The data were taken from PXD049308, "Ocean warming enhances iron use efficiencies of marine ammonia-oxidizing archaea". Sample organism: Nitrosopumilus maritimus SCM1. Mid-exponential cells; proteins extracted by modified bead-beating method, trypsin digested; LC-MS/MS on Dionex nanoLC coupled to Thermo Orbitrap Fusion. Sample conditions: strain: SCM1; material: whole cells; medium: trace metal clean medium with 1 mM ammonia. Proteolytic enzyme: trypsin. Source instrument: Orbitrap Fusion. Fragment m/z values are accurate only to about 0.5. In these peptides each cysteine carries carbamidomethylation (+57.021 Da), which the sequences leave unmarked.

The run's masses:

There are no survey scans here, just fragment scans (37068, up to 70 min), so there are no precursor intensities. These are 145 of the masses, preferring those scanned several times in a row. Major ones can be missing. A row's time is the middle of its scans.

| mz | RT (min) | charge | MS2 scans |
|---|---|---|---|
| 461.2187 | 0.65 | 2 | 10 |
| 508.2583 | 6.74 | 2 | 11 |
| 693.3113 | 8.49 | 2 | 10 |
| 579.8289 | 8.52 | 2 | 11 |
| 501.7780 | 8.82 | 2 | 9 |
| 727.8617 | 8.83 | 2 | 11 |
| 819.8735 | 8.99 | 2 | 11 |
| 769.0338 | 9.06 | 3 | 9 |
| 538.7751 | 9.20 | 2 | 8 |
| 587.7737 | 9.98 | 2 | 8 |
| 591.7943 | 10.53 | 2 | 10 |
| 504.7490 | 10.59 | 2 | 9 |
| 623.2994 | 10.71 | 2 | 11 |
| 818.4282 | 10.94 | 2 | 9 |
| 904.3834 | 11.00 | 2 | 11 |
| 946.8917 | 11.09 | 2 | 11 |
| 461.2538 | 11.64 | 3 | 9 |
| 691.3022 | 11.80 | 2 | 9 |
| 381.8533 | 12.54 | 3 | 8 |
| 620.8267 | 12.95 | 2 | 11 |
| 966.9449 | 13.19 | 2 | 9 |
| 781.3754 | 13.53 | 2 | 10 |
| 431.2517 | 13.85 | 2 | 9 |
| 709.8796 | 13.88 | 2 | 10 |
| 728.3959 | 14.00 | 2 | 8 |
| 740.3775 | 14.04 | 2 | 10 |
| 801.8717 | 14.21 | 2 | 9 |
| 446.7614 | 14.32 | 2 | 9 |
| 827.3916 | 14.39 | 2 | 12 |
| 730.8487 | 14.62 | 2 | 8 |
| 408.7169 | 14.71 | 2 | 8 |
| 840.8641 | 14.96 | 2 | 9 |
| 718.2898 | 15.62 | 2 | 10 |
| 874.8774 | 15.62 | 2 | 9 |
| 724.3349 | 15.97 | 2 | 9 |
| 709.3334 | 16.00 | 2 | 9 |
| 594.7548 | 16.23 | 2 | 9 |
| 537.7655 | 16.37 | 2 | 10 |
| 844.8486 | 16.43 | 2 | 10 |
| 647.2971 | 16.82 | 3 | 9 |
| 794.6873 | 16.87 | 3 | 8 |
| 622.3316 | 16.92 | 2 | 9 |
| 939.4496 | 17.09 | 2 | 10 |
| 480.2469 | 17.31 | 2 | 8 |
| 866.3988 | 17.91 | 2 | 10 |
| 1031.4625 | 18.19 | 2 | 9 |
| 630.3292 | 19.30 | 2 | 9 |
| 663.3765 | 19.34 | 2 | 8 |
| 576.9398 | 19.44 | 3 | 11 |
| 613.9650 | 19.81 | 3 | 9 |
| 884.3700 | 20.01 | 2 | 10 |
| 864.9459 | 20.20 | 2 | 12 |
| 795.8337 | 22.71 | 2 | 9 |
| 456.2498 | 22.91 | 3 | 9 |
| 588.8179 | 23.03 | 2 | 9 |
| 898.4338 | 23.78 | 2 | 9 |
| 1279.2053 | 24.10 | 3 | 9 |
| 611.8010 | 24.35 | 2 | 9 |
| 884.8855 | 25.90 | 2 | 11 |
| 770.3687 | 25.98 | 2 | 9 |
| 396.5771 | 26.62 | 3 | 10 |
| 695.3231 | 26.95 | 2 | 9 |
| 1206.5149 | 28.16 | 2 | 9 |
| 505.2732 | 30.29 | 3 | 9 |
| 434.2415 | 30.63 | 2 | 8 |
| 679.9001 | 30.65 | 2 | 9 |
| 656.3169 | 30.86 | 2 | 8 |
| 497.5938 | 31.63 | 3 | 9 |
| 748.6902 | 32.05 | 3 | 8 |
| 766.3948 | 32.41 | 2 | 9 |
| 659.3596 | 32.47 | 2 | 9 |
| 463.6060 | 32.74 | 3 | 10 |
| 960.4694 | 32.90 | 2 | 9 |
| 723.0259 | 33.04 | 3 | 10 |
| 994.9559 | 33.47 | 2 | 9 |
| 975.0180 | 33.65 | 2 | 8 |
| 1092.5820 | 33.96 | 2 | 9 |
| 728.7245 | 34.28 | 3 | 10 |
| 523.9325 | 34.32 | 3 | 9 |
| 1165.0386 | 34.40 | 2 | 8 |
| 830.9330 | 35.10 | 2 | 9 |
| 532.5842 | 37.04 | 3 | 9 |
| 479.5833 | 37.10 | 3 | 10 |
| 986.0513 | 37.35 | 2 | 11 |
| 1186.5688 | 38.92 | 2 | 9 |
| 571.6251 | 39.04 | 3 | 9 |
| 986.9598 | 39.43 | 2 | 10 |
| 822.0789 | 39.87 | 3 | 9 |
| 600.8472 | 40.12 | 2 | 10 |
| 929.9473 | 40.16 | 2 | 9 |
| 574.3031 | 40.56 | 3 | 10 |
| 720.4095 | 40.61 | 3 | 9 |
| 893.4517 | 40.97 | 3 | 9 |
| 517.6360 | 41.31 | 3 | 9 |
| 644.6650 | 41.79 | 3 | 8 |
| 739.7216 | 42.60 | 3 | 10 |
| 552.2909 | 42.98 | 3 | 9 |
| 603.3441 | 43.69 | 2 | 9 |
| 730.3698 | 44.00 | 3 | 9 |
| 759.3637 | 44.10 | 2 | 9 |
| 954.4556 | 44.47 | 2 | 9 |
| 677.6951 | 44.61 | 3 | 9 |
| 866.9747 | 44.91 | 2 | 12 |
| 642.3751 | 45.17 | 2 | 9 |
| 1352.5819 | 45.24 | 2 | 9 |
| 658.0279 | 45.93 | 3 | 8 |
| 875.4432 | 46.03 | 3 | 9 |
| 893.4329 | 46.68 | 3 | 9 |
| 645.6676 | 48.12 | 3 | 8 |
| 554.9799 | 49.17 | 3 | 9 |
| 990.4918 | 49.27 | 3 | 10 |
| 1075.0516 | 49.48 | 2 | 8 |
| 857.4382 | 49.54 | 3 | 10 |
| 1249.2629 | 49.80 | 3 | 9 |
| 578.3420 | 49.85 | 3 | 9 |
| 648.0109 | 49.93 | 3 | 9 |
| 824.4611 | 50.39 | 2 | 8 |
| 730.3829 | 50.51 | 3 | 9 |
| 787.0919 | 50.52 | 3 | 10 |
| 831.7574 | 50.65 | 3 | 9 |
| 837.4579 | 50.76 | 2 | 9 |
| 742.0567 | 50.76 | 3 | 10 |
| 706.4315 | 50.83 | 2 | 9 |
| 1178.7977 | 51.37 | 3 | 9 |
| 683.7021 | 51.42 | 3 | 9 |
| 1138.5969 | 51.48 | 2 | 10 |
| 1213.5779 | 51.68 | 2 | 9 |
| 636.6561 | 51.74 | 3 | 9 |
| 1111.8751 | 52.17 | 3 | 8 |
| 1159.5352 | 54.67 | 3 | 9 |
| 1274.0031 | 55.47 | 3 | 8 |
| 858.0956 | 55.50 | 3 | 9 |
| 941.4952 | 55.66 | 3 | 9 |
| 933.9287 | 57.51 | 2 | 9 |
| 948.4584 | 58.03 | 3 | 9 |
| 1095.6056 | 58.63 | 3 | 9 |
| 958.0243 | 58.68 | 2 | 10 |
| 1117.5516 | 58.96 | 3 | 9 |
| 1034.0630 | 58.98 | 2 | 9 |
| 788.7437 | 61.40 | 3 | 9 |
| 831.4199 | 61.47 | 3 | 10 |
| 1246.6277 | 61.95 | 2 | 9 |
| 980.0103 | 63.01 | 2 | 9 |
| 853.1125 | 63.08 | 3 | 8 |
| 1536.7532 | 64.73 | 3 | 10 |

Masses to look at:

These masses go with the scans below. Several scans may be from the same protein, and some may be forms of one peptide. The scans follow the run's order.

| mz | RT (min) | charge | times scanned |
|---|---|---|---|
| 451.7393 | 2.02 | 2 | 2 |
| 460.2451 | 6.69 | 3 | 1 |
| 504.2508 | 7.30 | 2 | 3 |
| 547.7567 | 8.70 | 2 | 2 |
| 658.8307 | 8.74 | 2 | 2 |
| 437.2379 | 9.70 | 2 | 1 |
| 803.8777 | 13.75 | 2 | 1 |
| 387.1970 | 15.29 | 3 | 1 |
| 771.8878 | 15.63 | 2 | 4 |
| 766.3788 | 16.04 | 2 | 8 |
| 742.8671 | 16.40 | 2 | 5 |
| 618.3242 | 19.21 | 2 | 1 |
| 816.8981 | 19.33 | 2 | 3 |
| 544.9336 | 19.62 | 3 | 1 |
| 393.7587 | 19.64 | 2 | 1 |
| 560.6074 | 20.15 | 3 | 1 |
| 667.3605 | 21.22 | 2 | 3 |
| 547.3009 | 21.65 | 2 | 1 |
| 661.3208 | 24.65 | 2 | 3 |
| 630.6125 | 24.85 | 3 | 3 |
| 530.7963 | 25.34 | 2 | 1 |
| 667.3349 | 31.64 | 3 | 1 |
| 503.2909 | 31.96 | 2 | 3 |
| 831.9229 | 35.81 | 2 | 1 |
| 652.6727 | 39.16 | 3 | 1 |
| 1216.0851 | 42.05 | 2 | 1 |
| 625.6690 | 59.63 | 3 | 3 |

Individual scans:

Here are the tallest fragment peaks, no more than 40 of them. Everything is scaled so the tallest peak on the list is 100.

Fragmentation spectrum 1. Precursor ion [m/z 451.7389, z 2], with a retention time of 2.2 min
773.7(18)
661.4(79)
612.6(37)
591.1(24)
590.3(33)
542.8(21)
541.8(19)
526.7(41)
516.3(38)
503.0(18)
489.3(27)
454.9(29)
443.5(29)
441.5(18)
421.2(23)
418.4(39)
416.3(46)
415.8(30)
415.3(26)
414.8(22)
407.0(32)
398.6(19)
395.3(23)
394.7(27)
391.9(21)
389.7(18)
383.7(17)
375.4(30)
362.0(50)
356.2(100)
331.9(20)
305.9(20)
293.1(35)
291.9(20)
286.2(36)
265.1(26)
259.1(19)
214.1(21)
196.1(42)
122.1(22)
Ions assigned:
| m/z | ion |
|---|---|
| 214.1 | a2 |
| 418.4 | y4 |
| 489.3 | y5 |
| 590.3 | y6 |
| 661.4 | y7 |
First choice: QIATAGADR
Probability: 0.80

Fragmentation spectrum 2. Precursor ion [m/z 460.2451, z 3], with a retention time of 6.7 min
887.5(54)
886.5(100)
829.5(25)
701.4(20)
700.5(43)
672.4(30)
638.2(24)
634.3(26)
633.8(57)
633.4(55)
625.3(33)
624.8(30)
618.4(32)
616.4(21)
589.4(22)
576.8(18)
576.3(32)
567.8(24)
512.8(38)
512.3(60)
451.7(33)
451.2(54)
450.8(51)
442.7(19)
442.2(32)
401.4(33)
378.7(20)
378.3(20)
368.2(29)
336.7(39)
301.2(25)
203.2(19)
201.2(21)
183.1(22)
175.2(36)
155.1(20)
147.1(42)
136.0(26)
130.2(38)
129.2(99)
Ions assigned:
| m/z | ion |
|---|---|
| 175.2 | y1 |
| 201.2 | y3(2+) |
| 401.4 | y3 |
| 512.3 | y10(2+) |
| 576.3 | y12(2+) |
| 633.4 | y13(2+) |
| 700.5 | y7 |
| 701.4 | y7 iso1 |
| 829.5 | y8 |
| 886.5 | y9 |
| 887.5 | y9 iso1 |
First choice: INGAHGEGGGQIIR
Probability: 0.99

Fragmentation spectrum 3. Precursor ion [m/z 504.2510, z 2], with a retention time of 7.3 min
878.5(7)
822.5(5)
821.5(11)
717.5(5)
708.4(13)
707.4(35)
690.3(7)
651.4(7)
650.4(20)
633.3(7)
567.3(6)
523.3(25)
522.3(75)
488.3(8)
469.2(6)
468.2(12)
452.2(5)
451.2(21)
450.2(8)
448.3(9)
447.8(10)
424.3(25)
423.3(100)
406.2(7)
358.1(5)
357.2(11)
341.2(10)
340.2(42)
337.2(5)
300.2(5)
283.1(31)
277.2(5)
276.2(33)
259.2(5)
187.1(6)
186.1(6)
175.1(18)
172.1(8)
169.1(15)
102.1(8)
Ions assigned:
| m/z | ion |
|---|---|
| 102.1 | a1 |
| 169.1 | b2-H2O |
| 175.1 | y1 |
| 187.1 | b2 |
| 259.2 | y2-NH3 |
| 276.2 | y2 |
| 283.1 | b3-H2O |
| 340.2 | b4-H2O |
| 406.2 | y3-NH3 |
| 423.3 | y3 |
| 424.3 | y3 iso1 |
| 468.2 | b5-H2O |
| 522.3 | y4 |
| 523.3 | y4 iso1 |
| 567.3 | b6-H2O |
| 633.3 | y5-NH3 |
| 650.4 | y5 |
| 651.4 | y5 iso1 |
| 690.3 | y6-NH3 |
| 707.4 | y6 |
| 708.4 | y6 iso1 |
| 821.5 | y7 |
| 822.5 | y7 iso1 |
| 878.5 | y8 |
First choice: EGNGQVFTR
Probability: 0.99

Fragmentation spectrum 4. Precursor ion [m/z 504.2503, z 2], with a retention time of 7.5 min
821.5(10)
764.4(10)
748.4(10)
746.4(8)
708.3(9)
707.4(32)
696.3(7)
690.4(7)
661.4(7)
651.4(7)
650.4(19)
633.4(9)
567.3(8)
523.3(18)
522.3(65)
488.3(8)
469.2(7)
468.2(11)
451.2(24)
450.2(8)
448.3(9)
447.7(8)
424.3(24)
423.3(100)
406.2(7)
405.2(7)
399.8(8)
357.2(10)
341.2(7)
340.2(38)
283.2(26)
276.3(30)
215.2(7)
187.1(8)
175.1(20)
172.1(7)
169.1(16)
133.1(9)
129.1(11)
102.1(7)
Same precursor as scan 3 and at about the same time. Shared peaks include scan 3's b2, y1, y2, y3, y4, y5, y6 and y7.
Ions assigned:
| m/z | ion |
|---|---|
| 102.1 | a1 |
| 169.1 | b2-H2O |
| 175.1 | y1 |
| 187.1 | b2 |
| 276.3 | y2 |
| 283.2 | b3-H2O |
| 340.2 | b4-H2O |
| 405.2 | y3-H2O |
| 423.3 | y3 |
| 424.3 | y3 iso1 |
| 468.2 | b5-H2O |
| 522.3 | y4 |
| 523.3 | y4 iso1 |
| 567.3 | b6-H2O |
| 633.4 | y5-NH3 |
| 650.4 | y5 |
| 651.4 | y5 iso1 |
| 690.4 | y6-NH3 |
| 707.4 | y6 |
| 708.3 | y6 iso1 |
| 821.5 | y7 |
First choice: EGNGQVFTR
Probability: 0.99

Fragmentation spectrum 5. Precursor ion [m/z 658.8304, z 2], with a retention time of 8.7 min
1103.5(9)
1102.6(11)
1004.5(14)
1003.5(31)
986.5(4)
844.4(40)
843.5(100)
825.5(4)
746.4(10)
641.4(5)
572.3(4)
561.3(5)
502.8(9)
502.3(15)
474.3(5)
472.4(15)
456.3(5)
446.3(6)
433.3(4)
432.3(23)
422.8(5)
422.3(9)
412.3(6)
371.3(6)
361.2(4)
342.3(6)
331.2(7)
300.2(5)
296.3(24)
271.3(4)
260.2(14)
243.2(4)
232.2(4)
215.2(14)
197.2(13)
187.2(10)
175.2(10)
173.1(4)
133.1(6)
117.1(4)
Ions assigned:
| m/z | ion |
|---|---|
| 187.2 | a2 |
| 197.2 | b2-H2O |
| 215.2 | b2 |
| 296.3 | b3-H2O |
| 422.3 | y8(2+) |
| 432.3 | y4 |
| 433.3 | y4 iso1 |
| 446.3 | a4 |
| 456.3 | b4-H2O |
| 474.3 | b4 |
| 502.3 | y9(2+) |
| 561.3 | y5 |
| 746.4 | y7 |
| 825.5 | y8-H2O |
| 843.5 | y8 |
| 844.4 | y8 iso1 |
| 986.5 | y9-NH3 |
| 1003.5 | y9 |
| 1004.5 | y9 iso1 |
| 1102.6 | y10 |
| 1103.5 | y10 iso1 |
First choice: LTVCPGQEPTSK
Probability: 0.99

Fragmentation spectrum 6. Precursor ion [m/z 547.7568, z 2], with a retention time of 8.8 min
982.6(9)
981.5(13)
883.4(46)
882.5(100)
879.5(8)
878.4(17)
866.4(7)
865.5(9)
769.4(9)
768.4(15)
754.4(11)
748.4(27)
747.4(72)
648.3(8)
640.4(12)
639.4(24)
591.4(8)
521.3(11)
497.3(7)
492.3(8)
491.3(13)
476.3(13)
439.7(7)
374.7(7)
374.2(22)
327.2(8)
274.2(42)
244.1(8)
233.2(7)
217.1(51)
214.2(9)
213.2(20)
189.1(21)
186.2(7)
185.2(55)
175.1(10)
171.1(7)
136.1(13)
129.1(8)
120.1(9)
Ions assigned:
| m/z | ion |
|---|---|
| 129.1 | y1-H2O |
| 189.1 | a2 |
| 217.1 | b2 |
| 374.2 | y7(2+) |
| 439.7 | y8(2+) |
| 521.3 | y5 |
| 747.4 | y7 |
| 748.4 | y7 iso1 |
| 878.4 | y8 |
| 879.5 | y8 iso1 |
First choice: SEMPESISSK
Probability: 0.90

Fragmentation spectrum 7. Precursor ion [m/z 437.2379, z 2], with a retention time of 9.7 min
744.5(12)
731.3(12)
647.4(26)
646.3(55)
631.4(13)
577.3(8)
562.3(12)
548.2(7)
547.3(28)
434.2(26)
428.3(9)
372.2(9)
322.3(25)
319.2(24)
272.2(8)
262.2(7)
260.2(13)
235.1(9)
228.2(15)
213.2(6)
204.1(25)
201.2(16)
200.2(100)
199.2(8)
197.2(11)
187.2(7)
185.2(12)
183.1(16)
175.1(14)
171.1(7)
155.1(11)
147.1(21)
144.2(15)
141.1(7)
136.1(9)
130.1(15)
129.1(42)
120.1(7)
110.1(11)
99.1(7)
Ions assigned:
| m/z | ion |
|---|---|
| 129.1 | y1-H2O |
| 147.1 | y1 |
| 187.2 | y2-NH3 |
| 200.2 | a2 |
| 204.1 | y2 |
| 228.2 | b2 |
| 319.2 | y3 |
| 428.3 | prec-H2O(2+) |
| 434.2 | y4 |
| 547.3 | y5 |
| 548.2 | y5 iso1 |
| 646.3 | y6 |
| 647.4 | y6 iso1 |
First choice: NIVIDDGK
Probability: 0.99

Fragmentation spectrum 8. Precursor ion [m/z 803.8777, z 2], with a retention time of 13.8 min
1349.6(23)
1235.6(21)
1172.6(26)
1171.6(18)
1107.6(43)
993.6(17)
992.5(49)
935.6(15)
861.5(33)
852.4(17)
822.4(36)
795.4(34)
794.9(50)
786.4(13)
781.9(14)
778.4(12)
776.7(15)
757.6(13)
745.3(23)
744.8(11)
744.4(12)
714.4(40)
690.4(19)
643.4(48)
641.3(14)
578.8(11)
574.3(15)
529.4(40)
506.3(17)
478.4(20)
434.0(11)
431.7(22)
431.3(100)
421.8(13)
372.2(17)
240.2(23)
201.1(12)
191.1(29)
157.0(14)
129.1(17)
Ions assigned:
| m/z | ion |
|---|---|
| 240.2 | b2-H2O |
| 372.2 | b3 |
| 478.4 | y4 |
| 794.9 | prec-H2O(2+) |
| 822.4 | y7 |
| 935.6 | y8 |
| 992.5 | y9 |
| 993.6 | y9 iso1 |
| 1107.6 | y10 |
| 1235.6 | y11 |
| 1349.6 | y12 |
First choice: EKNQDGLSAWSESR
Probability: 0.99

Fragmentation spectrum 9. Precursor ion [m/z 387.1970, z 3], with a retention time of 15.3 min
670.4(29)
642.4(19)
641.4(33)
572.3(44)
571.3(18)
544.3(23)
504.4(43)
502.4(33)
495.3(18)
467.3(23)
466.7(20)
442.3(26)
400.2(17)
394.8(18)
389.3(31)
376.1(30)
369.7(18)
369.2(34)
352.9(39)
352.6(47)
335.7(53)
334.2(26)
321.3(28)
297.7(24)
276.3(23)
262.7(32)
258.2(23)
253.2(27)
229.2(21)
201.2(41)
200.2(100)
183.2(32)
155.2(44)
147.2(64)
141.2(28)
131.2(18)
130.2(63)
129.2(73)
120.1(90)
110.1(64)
Ions assigned:
| m/z | ion |
|---|---|
| 110.1 | H immonium |
| 120.1 | F immonium |
| 129.2 | y1-H2O |
| 147.2 | y1 |
| 200.2 | a2 |
| 276.3 | y2 |
| 321.3 | y5(2+) |
| 389.3 | y3 |
| 394.8 | y6(2+) |
| 466.7 | y8(2+) |
| 504.4 | y4 |
| 641.4 | y5 |
First choice: NIGSFHDLEK
Probability: 0.99

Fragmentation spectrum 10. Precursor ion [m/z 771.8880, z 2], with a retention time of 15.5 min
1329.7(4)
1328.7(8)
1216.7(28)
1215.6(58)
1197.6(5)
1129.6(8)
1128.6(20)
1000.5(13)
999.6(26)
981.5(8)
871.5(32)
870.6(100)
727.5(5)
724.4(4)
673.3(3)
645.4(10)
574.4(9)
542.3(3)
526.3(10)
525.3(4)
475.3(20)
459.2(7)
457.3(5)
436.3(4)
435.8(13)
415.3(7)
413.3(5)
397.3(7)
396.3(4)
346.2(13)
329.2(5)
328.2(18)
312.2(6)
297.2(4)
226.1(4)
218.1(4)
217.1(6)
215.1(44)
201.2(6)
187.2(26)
Ions assigned:
| m/z | ion |
|---|---|
| 187.2 | a2 |
| 201.2 | y2-NH3 |
| 215.1 | b2 |
| 328.2 | b3 |
| 346.2 | y3 |
| 397.3 | b4-H2O |
| 415.3 | b4 |
| 435.8 | y8(2+) |
| 457.3 | y4-H2O |
| 475.3 | y4 |
| 526.3 | b5-H2O |
| 574.4 | y5 |
| 645.4 | y6 |
| 673.3 | b6 |
| 870.6 | y8 |
| 871.5 | y8 iso1 |
| 981.5 | y9-H2O |
| 999.6 | y9 |
| 1000.5 | y9 iso1 |
| 1128.6 | y10 |
| 1129.6 | y10 iso1 |
| 1215.6 | y11 |
| 1216.7 | y11 iso1 |
| 1328.7 | y12 |
| 1329.7 | y12 iso1 |
First choice: DVISEEPQAVEQAK
Probability: 0.99

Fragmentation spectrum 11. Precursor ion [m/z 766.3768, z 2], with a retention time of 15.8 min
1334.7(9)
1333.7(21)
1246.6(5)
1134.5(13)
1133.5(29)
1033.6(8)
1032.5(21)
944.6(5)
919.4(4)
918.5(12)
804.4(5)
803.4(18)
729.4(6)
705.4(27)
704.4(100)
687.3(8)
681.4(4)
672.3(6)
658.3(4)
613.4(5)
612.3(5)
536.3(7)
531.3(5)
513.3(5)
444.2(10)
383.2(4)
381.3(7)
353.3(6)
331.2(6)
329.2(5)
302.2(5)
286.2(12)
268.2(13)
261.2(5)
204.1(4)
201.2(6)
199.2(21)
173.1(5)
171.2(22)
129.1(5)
Ions assigned:
| m/z | ion |
|---|---|
| 129.1 | y1-H2O |
| 171.2 | a2 |
| 199.2 | b2 |
| 261.2 | y2 |
| 268.2 | b3-H2O |
| 286.2 | b3 |
| 381.3 | b4-H2O |
| 536.3 | y4 |
| 658.3 | y12-H2O(2+) |
| 687.3 | y6-NH3 |
| 704.4 | y6 |
| 705.4 | y6 iso1 |
| 729.4 | b7 |
| 803.4 | y7 |
| 804.4 | y7 iso1 |
| 918.5 | y8 |
| 919.4 | y8 iso1 |
| 1032.5 | y9 |
| 1033.6 | y9 iso1 |
| 1133.5 | y10 |
| 1134.5 | y10 iso1 |
| 1246.6 | y11 |
| 1333.7 | y12 |
| 1334.7 | y12 iso1 |
First choice: VVSLTNDVPACDNK
Probability: 0.99

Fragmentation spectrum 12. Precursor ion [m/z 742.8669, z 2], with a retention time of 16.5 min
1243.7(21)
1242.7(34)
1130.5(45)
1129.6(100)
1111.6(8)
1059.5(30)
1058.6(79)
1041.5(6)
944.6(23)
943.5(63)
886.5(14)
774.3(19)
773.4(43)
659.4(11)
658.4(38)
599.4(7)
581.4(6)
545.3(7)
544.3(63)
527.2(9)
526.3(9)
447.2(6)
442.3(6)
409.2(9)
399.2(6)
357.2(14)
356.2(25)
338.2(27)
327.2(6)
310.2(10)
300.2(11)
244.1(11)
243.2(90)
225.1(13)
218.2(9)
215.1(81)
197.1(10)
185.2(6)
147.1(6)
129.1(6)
Ions assigned:
| m/z | ion |
|---|---|
| 129.1 | y1-H2O |
| 147.1 | y1 |
| 215.1 | a2 |
| 218.2 | y2 |
| 225.1 | b2-H2O |
| 243.2 | b2 |
| 338.2 | b3-H2O |
| 356.2 | b3 |
| 399.2 | a4 |
| 409.2 | b4-H2O |
| 447.2 | y4 |
| 526.3 | y5-H2O |
| 527.2 | y5-NH3 |
| 544.3 | y5 |
| 545.3 | y5 iso1 |
| 581.4 | b6-H2O |
| 599.4 | b6 |
| 658.4 | y6 |
| 659.4 | y6 iso1 |
| 773.4 | y7 |
| 774.3 | y7 iso1 |
| 886.5 | y8 |
| 943.5 | y9 |
| 944.6 | y9 iso1 |
| 1041.5 | y10-NH3 |
| 1058.6 | y10 |
| 1059.5 | y10 iso1 |
| 1111.6 | y11-H2O |
| 1129.6 | y11 |
| 1130.5 | y11 iso1 |
| 1242.7 | y12 |
| 1243.7 | y12 iso1 |
First choice: EIIADGIDNPNDAK
Probability: 0.99

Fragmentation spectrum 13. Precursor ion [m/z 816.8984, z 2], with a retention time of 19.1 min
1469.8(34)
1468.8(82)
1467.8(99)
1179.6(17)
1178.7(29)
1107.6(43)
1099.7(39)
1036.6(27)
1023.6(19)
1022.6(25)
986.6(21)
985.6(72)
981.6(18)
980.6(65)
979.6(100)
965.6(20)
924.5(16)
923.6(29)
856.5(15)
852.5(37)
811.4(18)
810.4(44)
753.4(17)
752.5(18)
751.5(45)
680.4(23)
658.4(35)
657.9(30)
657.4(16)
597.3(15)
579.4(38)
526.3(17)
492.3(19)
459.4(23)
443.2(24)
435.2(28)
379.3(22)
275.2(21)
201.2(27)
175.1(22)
Ions assigned:
| m/z | ion |
|---|---|
| 175.1 | y1 |
| 526.3 | b5 |
| 579.4 | b6-H2O |
| 597.3 | b6 |
| 658.4 | y13(2+) |
| 852.5 | y8 |
| 965.6 | y9 |
| 1036.6 | y10 |
| 1107.6 | y11 |
| 1178.7 | y12 |
| 1179.6 | y12 iso1 |
First choice: TESHAAAIGGVTTMMR
Probability: 0.90

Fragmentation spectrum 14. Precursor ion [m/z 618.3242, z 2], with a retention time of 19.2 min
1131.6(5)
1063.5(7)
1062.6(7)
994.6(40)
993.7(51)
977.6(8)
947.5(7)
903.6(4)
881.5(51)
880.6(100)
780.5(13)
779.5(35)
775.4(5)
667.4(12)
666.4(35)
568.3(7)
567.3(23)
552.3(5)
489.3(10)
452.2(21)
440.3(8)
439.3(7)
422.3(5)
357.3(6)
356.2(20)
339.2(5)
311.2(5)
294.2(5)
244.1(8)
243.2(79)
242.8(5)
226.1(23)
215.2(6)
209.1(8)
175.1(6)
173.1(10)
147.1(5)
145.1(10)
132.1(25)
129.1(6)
Ions assigned:
| m/z | ion |
|---|---|
| 175.1 | y1 |
| 215.2 | a2 |
| 226.1 | b2-NH3 |
| 243.2 | b2 |
| 339.2 | b3-NH3 |
| 356.2 | b3 |
| 357.3 | b3 iso1 |
| 439.3 | b4-H2O |
| 440.3 | b4-NH3 |
| 452.2 | y3 |
| 567.3 | y4 |
| 568.3 | y4 iso1 |
| 666.4 | y5 |
| 667.4 | y5 iso1 |
| 779.5 | y6 |
| 780.5 | y6 iso1 |
| 880.6 | y7 |
| 881.5 | y7 iso1 |
| 947.5 | b8 |
| 993.7 | y8 |
| 994.6 | y8 iso1 |
First choice: NQITLVDYNR
Probability: 0.99

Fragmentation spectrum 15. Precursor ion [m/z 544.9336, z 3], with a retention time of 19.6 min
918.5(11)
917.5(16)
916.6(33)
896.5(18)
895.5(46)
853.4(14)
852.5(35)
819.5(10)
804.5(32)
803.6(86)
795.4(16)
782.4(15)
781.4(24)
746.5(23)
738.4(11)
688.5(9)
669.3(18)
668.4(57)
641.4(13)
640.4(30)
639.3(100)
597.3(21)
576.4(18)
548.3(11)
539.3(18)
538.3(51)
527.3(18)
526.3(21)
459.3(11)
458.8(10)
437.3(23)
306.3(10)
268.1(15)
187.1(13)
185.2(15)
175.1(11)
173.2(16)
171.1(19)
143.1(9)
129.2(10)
Same neutral mass as scan 13, at another charge and at about the same time. Recurring here: that scan's b5, b6, y1 and y8.
Ions assigned:
| m/z | ion |
|---|---|
| 175.1 | y1 |
| 306.3 | y2 |
| 437.3 | y3 |
| 526.3 | b5 |
| 538.3 | y4 |
| 539.3 | y4 iso1 |
| 548.3 | b12(2+) |
| 597.3 | b6 |
| 639.3 | y5 |
| 668.4 | b7 |
| 669.3 | b7 iso1 |
| 738.4 | y6 |
| 781.4 | b8 |
| 782.4 | b8 iso1 |
| 795.4 | y7 |
| 852.5 | y8 |
| 853.4 | y8 iso1 |
| 895.5 | b10 |
| 896.5 | b10 iso1 |
First choice: TESHAAAIGGVTTMMR
Probability: 0.99

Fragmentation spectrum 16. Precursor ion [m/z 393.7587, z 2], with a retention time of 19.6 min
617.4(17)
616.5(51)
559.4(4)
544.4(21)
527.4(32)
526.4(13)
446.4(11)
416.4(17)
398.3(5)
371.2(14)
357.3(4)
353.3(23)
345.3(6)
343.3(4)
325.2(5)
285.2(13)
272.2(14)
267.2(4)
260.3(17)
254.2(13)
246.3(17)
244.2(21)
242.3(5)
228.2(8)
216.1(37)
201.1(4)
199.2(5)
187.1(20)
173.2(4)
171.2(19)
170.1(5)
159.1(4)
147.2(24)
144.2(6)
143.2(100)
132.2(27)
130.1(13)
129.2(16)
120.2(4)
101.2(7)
Ions assigned:
| m/z | ion |
|---|---|
| 129.2 | y1-H2O |
| 143.2 | a2 |
| 147.2 | y1 |
| 171.2 | b2 |
| 246.3 | y2 |
| 345.3 | y3 |
| 446.4 | y4 |
| 559.4 | y5 |
| 616.5 | y6 |
| 617.4 | y6 iso1 |
First choice: GLGLTVVK
Probability: 0.99

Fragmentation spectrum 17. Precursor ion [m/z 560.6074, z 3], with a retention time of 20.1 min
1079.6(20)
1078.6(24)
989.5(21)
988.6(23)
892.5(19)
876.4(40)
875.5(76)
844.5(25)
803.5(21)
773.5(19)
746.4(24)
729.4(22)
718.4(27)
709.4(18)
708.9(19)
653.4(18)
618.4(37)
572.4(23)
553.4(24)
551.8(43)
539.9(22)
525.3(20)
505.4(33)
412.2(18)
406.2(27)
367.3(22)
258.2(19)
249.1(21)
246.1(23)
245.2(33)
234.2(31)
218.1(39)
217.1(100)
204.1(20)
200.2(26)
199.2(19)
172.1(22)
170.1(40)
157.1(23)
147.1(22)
Ions assigned:
| m/z | ion |
|---|---|
| 147.1 | y1 |
| 204.1 | y2 |
| 245.2 | b4(2+) |
| 367.3 | y3 |
| 539.9 | y10(2+) |
| 553.4 | y5 |
| 653.4 | y12(2+) |
| 708.9 | y13-H2O(2+) |
| 803.5 | y7 |
| 1078.6 | y10 |
| 1079.6 | y10 iso1 |
First choice: NMENLSSTHISVYGK
Probability: 0.99

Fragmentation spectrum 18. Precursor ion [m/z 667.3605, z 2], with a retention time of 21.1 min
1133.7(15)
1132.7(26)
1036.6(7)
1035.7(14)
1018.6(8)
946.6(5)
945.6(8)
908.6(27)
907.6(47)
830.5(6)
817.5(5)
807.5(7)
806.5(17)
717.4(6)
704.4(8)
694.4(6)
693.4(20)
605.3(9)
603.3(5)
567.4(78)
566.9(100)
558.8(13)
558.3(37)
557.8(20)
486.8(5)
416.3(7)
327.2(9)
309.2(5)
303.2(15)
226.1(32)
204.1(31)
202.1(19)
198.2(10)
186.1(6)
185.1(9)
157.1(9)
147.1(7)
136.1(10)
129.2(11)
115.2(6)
Ions assigned:
| m/z | ion |
|---|---|
| 129.2 | y1-H2O |
| 136.1 | Y immonium |
| 147.1 | y1 |
| 185.1 | b2-NH3 |
| 202.1 | b2 |
| 204.1 | y2 |
| 303.2 | y3 |
| 416.3 | y4 |
| 557.8 | y10-H2O(2+) |
| 566.9 | y10(2+) |
| 693.4 | y6 |
| 694.4 | y6 iso1 |
| 806.5 | y7 |
| 807.5 | y7 iso1 |
| 907.6 | y8 |
| 908.6 | y8 iso1 |
| 1018.6 | y9-NH3 |
| 1035.7 | y9 |
| 1036.6 | y9 iso1 |
| 1132.7 | y10 |
| 1133.7 | y10 iso1 |
First choice: SNPQTINYLVGK
Probability: 0.99

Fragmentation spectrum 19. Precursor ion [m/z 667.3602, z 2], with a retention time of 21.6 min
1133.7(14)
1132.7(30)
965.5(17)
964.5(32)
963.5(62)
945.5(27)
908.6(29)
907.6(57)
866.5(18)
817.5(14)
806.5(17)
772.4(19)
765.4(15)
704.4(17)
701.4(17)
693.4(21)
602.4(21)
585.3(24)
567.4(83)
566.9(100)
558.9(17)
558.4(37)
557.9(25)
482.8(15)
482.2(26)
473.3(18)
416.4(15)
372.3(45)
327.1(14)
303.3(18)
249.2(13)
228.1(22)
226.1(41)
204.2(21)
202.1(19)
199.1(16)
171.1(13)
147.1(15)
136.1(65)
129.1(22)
The same precursor as scan 18 and at about the same time. Recurring here: scan 18's y2, y3, y4, y6, y7, y8, y10 and y10(2+).
Ions assigned:
| m/z | ion |
|---|---|
| 129.1 | y1-H2O |
| 136.1 | Y immonium |
| 147.1 | y1 |
| 202.1 | b2 |
| 204.2 | y2 |
| 303.3 | y3 |
| 416.4 | y4 |
| 557.9 | y10-H2O(2+) |
| 566.9 | y10(2+) |
| 693.4 | y6 |
| 806.5 | y7 |
| 907.6 | y8 |
| 908.6 | y8 iso1 |
| 1132.7 | y10 |
| 1133.7 | y10 iso1 |
First choice: SNPQTINYLVGK
Probability: 0.99

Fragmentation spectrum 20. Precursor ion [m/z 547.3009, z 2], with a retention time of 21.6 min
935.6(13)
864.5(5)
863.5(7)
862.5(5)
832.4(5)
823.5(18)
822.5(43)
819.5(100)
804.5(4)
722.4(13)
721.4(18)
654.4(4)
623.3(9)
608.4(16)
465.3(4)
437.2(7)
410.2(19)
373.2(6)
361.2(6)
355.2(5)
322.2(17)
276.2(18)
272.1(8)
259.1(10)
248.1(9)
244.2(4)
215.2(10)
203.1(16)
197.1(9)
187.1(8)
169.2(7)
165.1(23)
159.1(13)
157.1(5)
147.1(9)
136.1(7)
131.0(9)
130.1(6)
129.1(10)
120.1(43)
Ions assigned:
| m/z | ion |
|---|---|
| 129.1 | y1-H2O |
| 131.0 | a2 |
| 147.1 | y1 |
| 159.1 | b2 |
| 244.2 | a3 |
| 248.1 | y2 |
| 272.1 | b3 |
| 355.2 | b4-H2O |
| 373.2 | b4 |
| 608.4 | y5 |
| 721.4 | y6 |
| 804.5 | y7-H2O |
| 822.5 | y7 |
| 823.5 | y7 iso1 |
| 935.6 | y8 |
First choice: SAITLSCITK
Probability: 0.99

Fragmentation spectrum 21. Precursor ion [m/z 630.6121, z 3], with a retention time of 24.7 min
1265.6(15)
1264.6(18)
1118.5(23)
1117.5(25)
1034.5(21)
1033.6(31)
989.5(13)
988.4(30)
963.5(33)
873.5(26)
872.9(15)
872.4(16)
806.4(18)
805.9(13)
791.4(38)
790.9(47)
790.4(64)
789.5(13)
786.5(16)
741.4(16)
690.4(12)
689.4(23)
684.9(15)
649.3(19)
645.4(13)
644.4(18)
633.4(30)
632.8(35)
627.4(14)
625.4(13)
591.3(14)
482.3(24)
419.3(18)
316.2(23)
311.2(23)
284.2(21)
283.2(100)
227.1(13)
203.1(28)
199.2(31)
Ions assigned:
| m/z | ion |
|---|---|
| 283.2 | a2 |
| 311.2 | b2 |
| 419.3 | y4 |
| 632.8 | y11(2+) |
| 649.3 | y6 |
| 689.4 | y12(2+) |
| 786.5 | y7 |
| 790.4 | y14(2+) |
| 873.5 | y8 |
| 988.4 | y9 |
| 989.5 | y9 iso1 |
| 1117.5 | y10 |
| 1264.6 | y11 |
| 1265.6 | y11 iso1 |
First choice: FYSDLFEDSHTESNAK
Probability: 0.99

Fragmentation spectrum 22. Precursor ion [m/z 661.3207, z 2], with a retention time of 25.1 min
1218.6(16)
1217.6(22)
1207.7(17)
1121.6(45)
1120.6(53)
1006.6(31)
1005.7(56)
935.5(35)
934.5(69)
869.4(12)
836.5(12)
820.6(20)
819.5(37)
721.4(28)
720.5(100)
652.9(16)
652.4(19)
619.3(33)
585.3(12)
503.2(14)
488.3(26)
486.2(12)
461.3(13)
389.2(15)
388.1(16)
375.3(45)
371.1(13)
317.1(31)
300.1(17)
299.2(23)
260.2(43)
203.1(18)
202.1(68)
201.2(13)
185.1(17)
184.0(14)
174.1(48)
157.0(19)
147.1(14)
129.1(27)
Ions assigned:
| m/z | ion |
|---|---|
| 129.1 | y1-H2O |
| 147.1 | y1 |
| 174.1 | a2 |
| 184.0 | b2-H2O |
| 185.1 | b2-NH3 |
| 202.1 | b2 |
| 260.2 | y2 |
| 299.2 | b3-H2O |
| 317.1 | b3 |
| 371.1 | b4-NH3 |
| 375.3 | y3 |
| 388.1 | b4 |
| 486.2 | b5-NH3 |
| 488.3 | y4 |
| 503.2 | b5 |
| 585.3 | b6-NH3 |
| 619.3 | y5 |
| 652.4 | prec-H2O(2+) |
| 720.5 | y6 |
| 721.4 | y6 iso1 |
| 819.5 | y7 |
| 820.6 | y7 iso1 |
| 934.5 | y8 |
| 935.5 | y8 iso1 |
| 1005.7 | y9 |
| 1006.6 | y9 iso1 |
| 1120.6 | y10 |
| 1121.6 | y10 iso1 |
| 1207.7 | y11 |
First choice: NSDADVTMIDLK
Probability: 0.99

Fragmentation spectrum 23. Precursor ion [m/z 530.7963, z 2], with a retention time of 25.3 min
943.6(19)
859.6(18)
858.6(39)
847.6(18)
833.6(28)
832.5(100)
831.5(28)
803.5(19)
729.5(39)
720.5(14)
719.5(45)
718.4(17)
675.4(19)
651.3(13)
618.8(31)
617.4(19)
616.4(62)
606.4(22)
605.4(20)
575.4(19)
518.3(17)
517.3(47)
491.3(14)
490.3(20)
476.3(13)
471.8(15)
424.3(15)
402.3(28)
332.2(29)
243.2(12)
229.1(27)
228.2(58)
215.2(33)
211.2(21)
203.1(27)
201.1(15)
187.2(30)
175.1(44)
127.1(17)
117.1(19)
Ions assigned:
| m/z | ion |
|---|---|
| 175.1 | a2 or y1 |
| 203.1 | b2 |
| 215.2 | y2-NH3 |
| 332.2 | b3 |
| 517.3 | y5 |
| 518.3 | y5 iso1 |
| 616.4 | y6 |
| 617.4 | y6 iso1 |
| 729.5 | y7 |
| 858.6 | y8 |
| 859.6 | y8 iso1 |
First choice: AMEIVTAIGR
Probability: 0.99

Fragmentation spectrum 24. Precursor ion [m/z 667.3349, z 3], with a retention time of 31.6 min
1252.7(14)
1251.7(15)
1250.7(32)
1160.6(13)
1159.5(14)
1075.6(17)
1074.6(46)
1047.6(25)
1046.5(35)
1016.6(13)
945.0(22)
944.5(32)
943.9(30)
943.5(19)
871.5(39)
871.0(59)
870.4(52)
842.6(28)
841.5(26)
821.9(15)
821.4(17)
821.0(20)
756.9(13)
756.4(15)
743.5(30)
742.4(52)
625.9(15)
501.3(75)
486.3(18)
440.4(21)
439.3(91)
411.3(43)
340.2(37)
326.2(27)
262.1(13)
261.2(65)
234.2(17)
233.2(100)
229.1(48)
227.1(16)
Ions assigned:
| m/z | ion |
|---|---|
| 233.2 | a2 |
| 261.2 | b2 |
| 439.3 | y3 |
| 440.4 | y3 iso1 |
| 625.9 | y10(2+) |
| 756.4 | y12(2+) |
| 821.0 | y13(2+) |
| 870.4 | y14(2+) |
| 943.9 | y15(2+) |
| 1016.6 | y8 |
| 1250.7 | y10 |
| 1251.7 | y10 iso1 |
First choice: IFVETCPHYLTLSYEK
Probability: 0.90

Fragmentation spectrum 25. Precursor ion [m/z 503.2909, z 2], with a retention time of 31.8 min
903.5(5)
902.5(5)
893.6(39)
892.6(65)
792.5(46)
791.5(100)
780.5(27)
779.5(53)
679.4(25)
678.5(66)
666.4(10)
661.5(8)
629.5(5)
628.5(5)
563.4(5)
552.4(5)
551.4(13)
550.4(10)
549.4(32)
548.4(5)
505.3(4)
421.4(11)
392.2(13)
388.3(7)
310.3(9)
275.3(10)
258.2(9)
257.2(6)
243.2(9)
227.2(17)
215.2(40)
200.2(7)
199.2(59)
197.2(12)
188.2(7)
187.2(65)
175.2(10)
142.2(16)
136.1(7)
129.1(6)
Ions assigned:
| m/z | ion |
|---|---|
| 175.2 | y1 |
| 187.2 | a2 |
| 197.2 | b2-H2O |
| 215.2 | b2 |
| 257.2 | y2-NH3 |
| 275.3 | y4(2+) |
| 310.3 | b3-H2O |
| 421.4 | y3 |
| 549.4 | y4 |
| 550.4 | y4 iso1 |
| 661.5 | y5-NH3 |
| 678.5 | y5 |
| 679.4 | y5 iso1 |
| 791.5 | y6 |
| 792.5 | y6 iso1 |
| 892.6 | y7 |
| 893.6 | y7 iso1 |
First choice: ITLEQFVR
Probability: 0.99

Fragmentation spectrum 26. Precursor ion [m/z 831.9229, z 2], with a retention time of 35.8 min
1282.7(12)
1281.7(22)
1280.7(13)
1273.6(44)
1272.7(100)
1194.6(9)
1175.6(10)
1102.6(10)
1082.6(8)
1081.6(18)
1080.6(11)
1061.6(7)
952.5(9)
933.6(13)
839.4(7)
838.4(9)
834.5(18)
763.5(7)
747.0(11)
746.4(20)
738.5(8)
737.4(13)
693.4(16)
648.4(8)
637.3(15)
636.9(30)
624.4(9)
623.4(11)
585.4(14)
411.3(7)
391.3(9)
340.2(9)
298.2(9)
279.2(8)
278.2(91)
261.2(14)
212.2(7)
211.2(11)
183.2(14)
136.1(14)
Ions assigned:
| m/z | ion |
|---|---|
| 261.2 | b2-NH3 |
| 278.2 | b2 |
| 391.3 | b3 |
| 585.4 | b5-NH3 |
| 636.9 | y12(2+) |
| 648.4 | y6 |
| 693.4 | y13(2+) |
| 746.4 | y7-NH3 |
| 763.5 | y7 |
| 834.5 | y8 |
| 933.6 | y9 |
| 1061.6 | y10 |
| 1175.6 | y11 |
| 1272.7 | y12 |
| 1273.6 | y12 iso1 |
First choice: YNIPNQVADVLSSDK
Probability: 0.99

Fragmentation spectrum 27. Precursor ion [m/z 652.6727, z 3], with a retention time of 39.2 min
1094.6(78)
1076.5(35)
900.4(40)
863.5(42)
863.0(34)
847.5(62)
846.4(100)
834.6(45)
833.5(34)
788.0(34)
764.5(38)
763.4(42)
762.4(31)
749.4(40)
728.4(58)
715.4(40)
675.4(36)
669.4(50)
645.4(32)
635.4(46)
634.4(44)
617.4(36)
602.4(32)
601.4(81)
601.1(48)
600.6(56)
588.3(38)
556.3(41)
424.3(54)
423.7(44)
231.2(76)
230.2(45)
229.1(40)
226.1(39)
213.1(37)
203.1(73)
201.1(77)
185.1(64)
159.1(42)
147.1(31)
Ions assigned:
| m/z | ion |
|---|---|
| 147.1 | y1 |
| 230.2 | b3 |
| 588.3 | y10(2+) |
| 634.4 | y5 |
| 749.4 | y6 |
| 846.4 | y7 |
| 847.5 | y7 iso1 |
| 1076.5 | y9 |
First choice: AGTPLVEIVTEPDFENPK
Probability: 0.90

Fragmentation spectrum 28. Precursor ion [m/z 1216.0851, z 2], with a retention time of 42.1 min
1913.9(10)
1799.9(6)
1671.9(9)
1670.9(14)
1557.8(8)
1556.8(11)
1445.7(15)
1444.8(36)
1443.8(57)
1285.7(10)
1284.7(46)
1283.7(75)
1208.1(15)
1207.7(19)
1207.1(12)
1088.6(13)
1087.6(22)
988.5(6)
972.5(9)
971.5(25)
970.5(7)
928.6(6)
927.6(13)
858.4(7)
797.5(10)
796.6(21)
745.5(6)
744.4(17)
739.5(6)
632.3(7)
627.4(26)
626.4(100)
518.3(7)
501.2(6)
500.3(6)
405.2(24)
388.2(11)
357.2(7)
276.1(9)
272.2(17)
Ions assigned:
| m/z | ion |
|---|---|
| 272.2 | y2 |
| 276.1 | b2 |
| 388.2 | b3-NH3 |
| 405.2 | b3 |
| 500.3 | b4-H2O |
| 501.2 | b4-NH3 |
| 518.3 | b4 |
| 626.4 | y6 |
| 627.4 | y6 iso1 |
| 632.3 | b5 |
| 739.5 | y7 |
| 744.4 | b6-NH3 |
| 745.5 | b6-NH3 iso1 |
| 796.6 | y8 |
| 797.5 | y8 iso1 |
| 858.4 | b7-NH3 |
| 927.6 | y9 |
| 928.6 | y9 iso1 |
| 970.5 | b8-H2O |
| 971.5 | b8-NH3 |
| 972.5 | b8-NH3 iso1 |
| 988.5 | b8 |
| 1087.6 | y10 |
| 1088.6 | y10 iso1 |
| 1207.1 | prec-H2O(2+) |
| 1283.7 | y12 |
| 1284.7 | y12 iso1 |
| 1443.8 | y13 |
| 1444.8 | y13 iso1 |
| 1556.8 | y14 |
| 1557.8 | y14 iso1 |
| 1670.9 | y15 |
| 1671.9 | y15 iso1 |
| 1799.9 | y16 |
| 1913.9 | y17 |
First choice: QFEINENICPVCMGLPGSLPR
Probability: 0.99

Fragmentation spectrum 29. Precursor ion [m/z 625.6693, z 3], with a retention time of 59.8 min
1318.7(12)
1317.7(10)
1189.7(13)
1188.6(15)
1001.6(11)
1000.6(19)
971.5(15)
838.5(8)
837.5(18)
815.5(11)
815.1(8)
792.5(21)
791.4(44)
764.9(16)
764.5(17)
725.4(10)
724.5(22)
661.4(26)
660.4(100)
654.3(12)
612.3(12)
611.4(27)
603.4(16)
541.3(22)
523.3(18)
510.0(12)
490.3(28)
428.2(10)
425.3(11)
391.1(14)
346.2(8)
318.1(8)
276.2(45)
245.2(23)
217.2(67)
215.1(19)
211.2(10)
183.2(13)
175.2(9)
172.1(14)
Ions assigned:
| m/z | ion |
|---|---|
| 175.2 | y1 |
| 215.1 | a2 |
| 276.2 | y2 |
| 391.1 | y3 |
| 428.2 | b4 |
| 490.3 | y4 |
| 523.3 | b5-H2O |
| 541.3 | b5 |
| 603.4 | y5 |
| 611.4 | y11(2+) |
| 654.3 | b6 |
| 660.4 | y6 |
| 661.4 | y6 iso1 |
| 724.5 | y13(2+) |
| 791.4 | y7 |
| 792.5 | y7 iso1 |
| 971.5 | b9 |
| 1317.7 | y12-NH3 |
First choice: EIANIITTDLMGLVDTR
Probability: 0.99

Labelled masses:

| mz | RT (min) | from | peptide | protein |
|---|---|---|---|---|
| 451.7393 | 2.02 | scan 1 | QIATAGADR (uncertain) | Ribosomal protein L16 (A9A5E6), if the peptide is right |
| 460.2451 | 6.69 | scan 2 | INGAHGEGGGQIIR | rtcA |
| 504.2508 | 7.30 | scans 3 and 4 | EGNGQVFTR | Ribosomal protein L16 (A9A5E6) |
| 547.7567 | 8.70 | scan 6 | SEMPESISSK | gatB |
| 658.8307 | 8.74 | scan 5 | LTVCPGQEPTSK | Uncharacterized protein (A9A4P5) |
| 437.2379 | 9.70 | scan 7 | NIVIDDGK | Dihydropyrimidinase (A9A2Y2) |
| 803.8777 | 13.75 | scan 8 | EKNQDGLSAWSESR | Dihydropyrimidinase (A9A2Y2) |
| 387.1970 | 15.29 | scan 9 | NIGSFHDLEK | gatB |
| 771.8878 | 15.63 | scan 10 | DVISEEPQAVEQAK | gatB |
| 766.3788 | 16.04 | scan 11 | VVSLTNDVPACDNK | Dihydropyrimidinase (A9A2Y2) |
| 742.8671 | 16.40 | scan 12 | EIIADGIDNPNDAK | Uncharacterized protein (A9A4P5) |
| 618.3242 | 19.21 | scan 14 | NQITLVDYNR | gatB |
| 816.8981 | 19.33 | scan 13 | TESHAAAIGGVTTMMR | Dihydropyrimidinase (A9A2Y2) |
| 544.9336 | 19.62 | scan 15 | TESHAAAIGGVTTMMR | Dihydropyrimidinase (A9A2Y2) |
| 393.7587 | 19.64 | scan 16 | GLGLTVVK | Uncharacterized protein (A9A4P5) |
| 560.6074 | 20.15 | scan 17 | NMENLSSTHISVYGK | KH type 1 domain protein (A9A3P3) |
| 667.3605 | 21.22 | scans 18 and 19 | SNPQTINYLVGK | gatB |
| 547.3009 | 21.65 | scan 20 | SAITLSCITK | rtcA |
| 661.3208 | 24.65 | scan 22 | NSDADVTMIDLK | Dihydropyrimidinase (A9A2Y2) |
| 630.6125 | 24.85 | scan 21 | FYSDLFEDSHTESNAK | gatB |
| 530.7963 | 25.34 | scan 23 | AMEIVTAIGR | KH type 1 domain protein (A9A3P3) |
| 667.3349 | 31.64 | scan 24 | IFVETCPHYLTLSYEK | Dihydropyrimidinase (A9A2Y2) |
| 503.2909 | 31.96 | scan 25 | ITLEQFVR | Dihydropyrimidinase (A9A2Y2) |
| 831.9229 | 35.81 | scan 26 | YNIPNQVADVLSSDK | gatB |
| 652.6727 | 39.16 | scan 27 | AGTPLVEIVTEPDFENPK | gatB |
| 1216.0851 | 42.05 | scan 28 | QFEINENICPVCMGLPGSLPR | gatB |
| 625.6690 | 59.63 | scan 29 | EIANIITTDLMGLVDTR | gatB |

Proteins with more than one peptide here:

- Scans 2 and 20: 2 peptides of RNA 3'-terminal phosphate cyclase (rtcA, A9A2V2). These scans cover residues 6-29 of its 338 residues.
- Scans 5, 12 and 16: 3 peptides of Uncharacterized protein (Nmar_1127, A9A4P5). These scans cover residues 59-66, 155-166 and 188-201 of its 226 residues.
- Scans 6, 9, 10, 14, 18, 19, 21, 26, 27, 28 and 29: 10 peptides of Aspartyl/glutamyl-tRNA(Asn/Gln) amidotransferase subunit B (gatB, A9A1C9). These scans cover residues 29-49, 138-165, 210-219, 287-296, 304-351 and 419-444 of its 467 residues.
- Scans 7, 8, 11, 13, 15, 22, 24 and 25: 7 peptides of Dihydropyrimidinase (Nmar_0214, A9A2Y2). These scans cover residues 22-43, 74-89, 211-224, 271-286, 364-371 and 393-404 of its 464 residues.
- Scans 17 and 23: 2 peptides of KH type 1 domain protein (Nmar_1409, A9A3P3). These scans cover residues 61-70 and 120-134 of its 190 residues.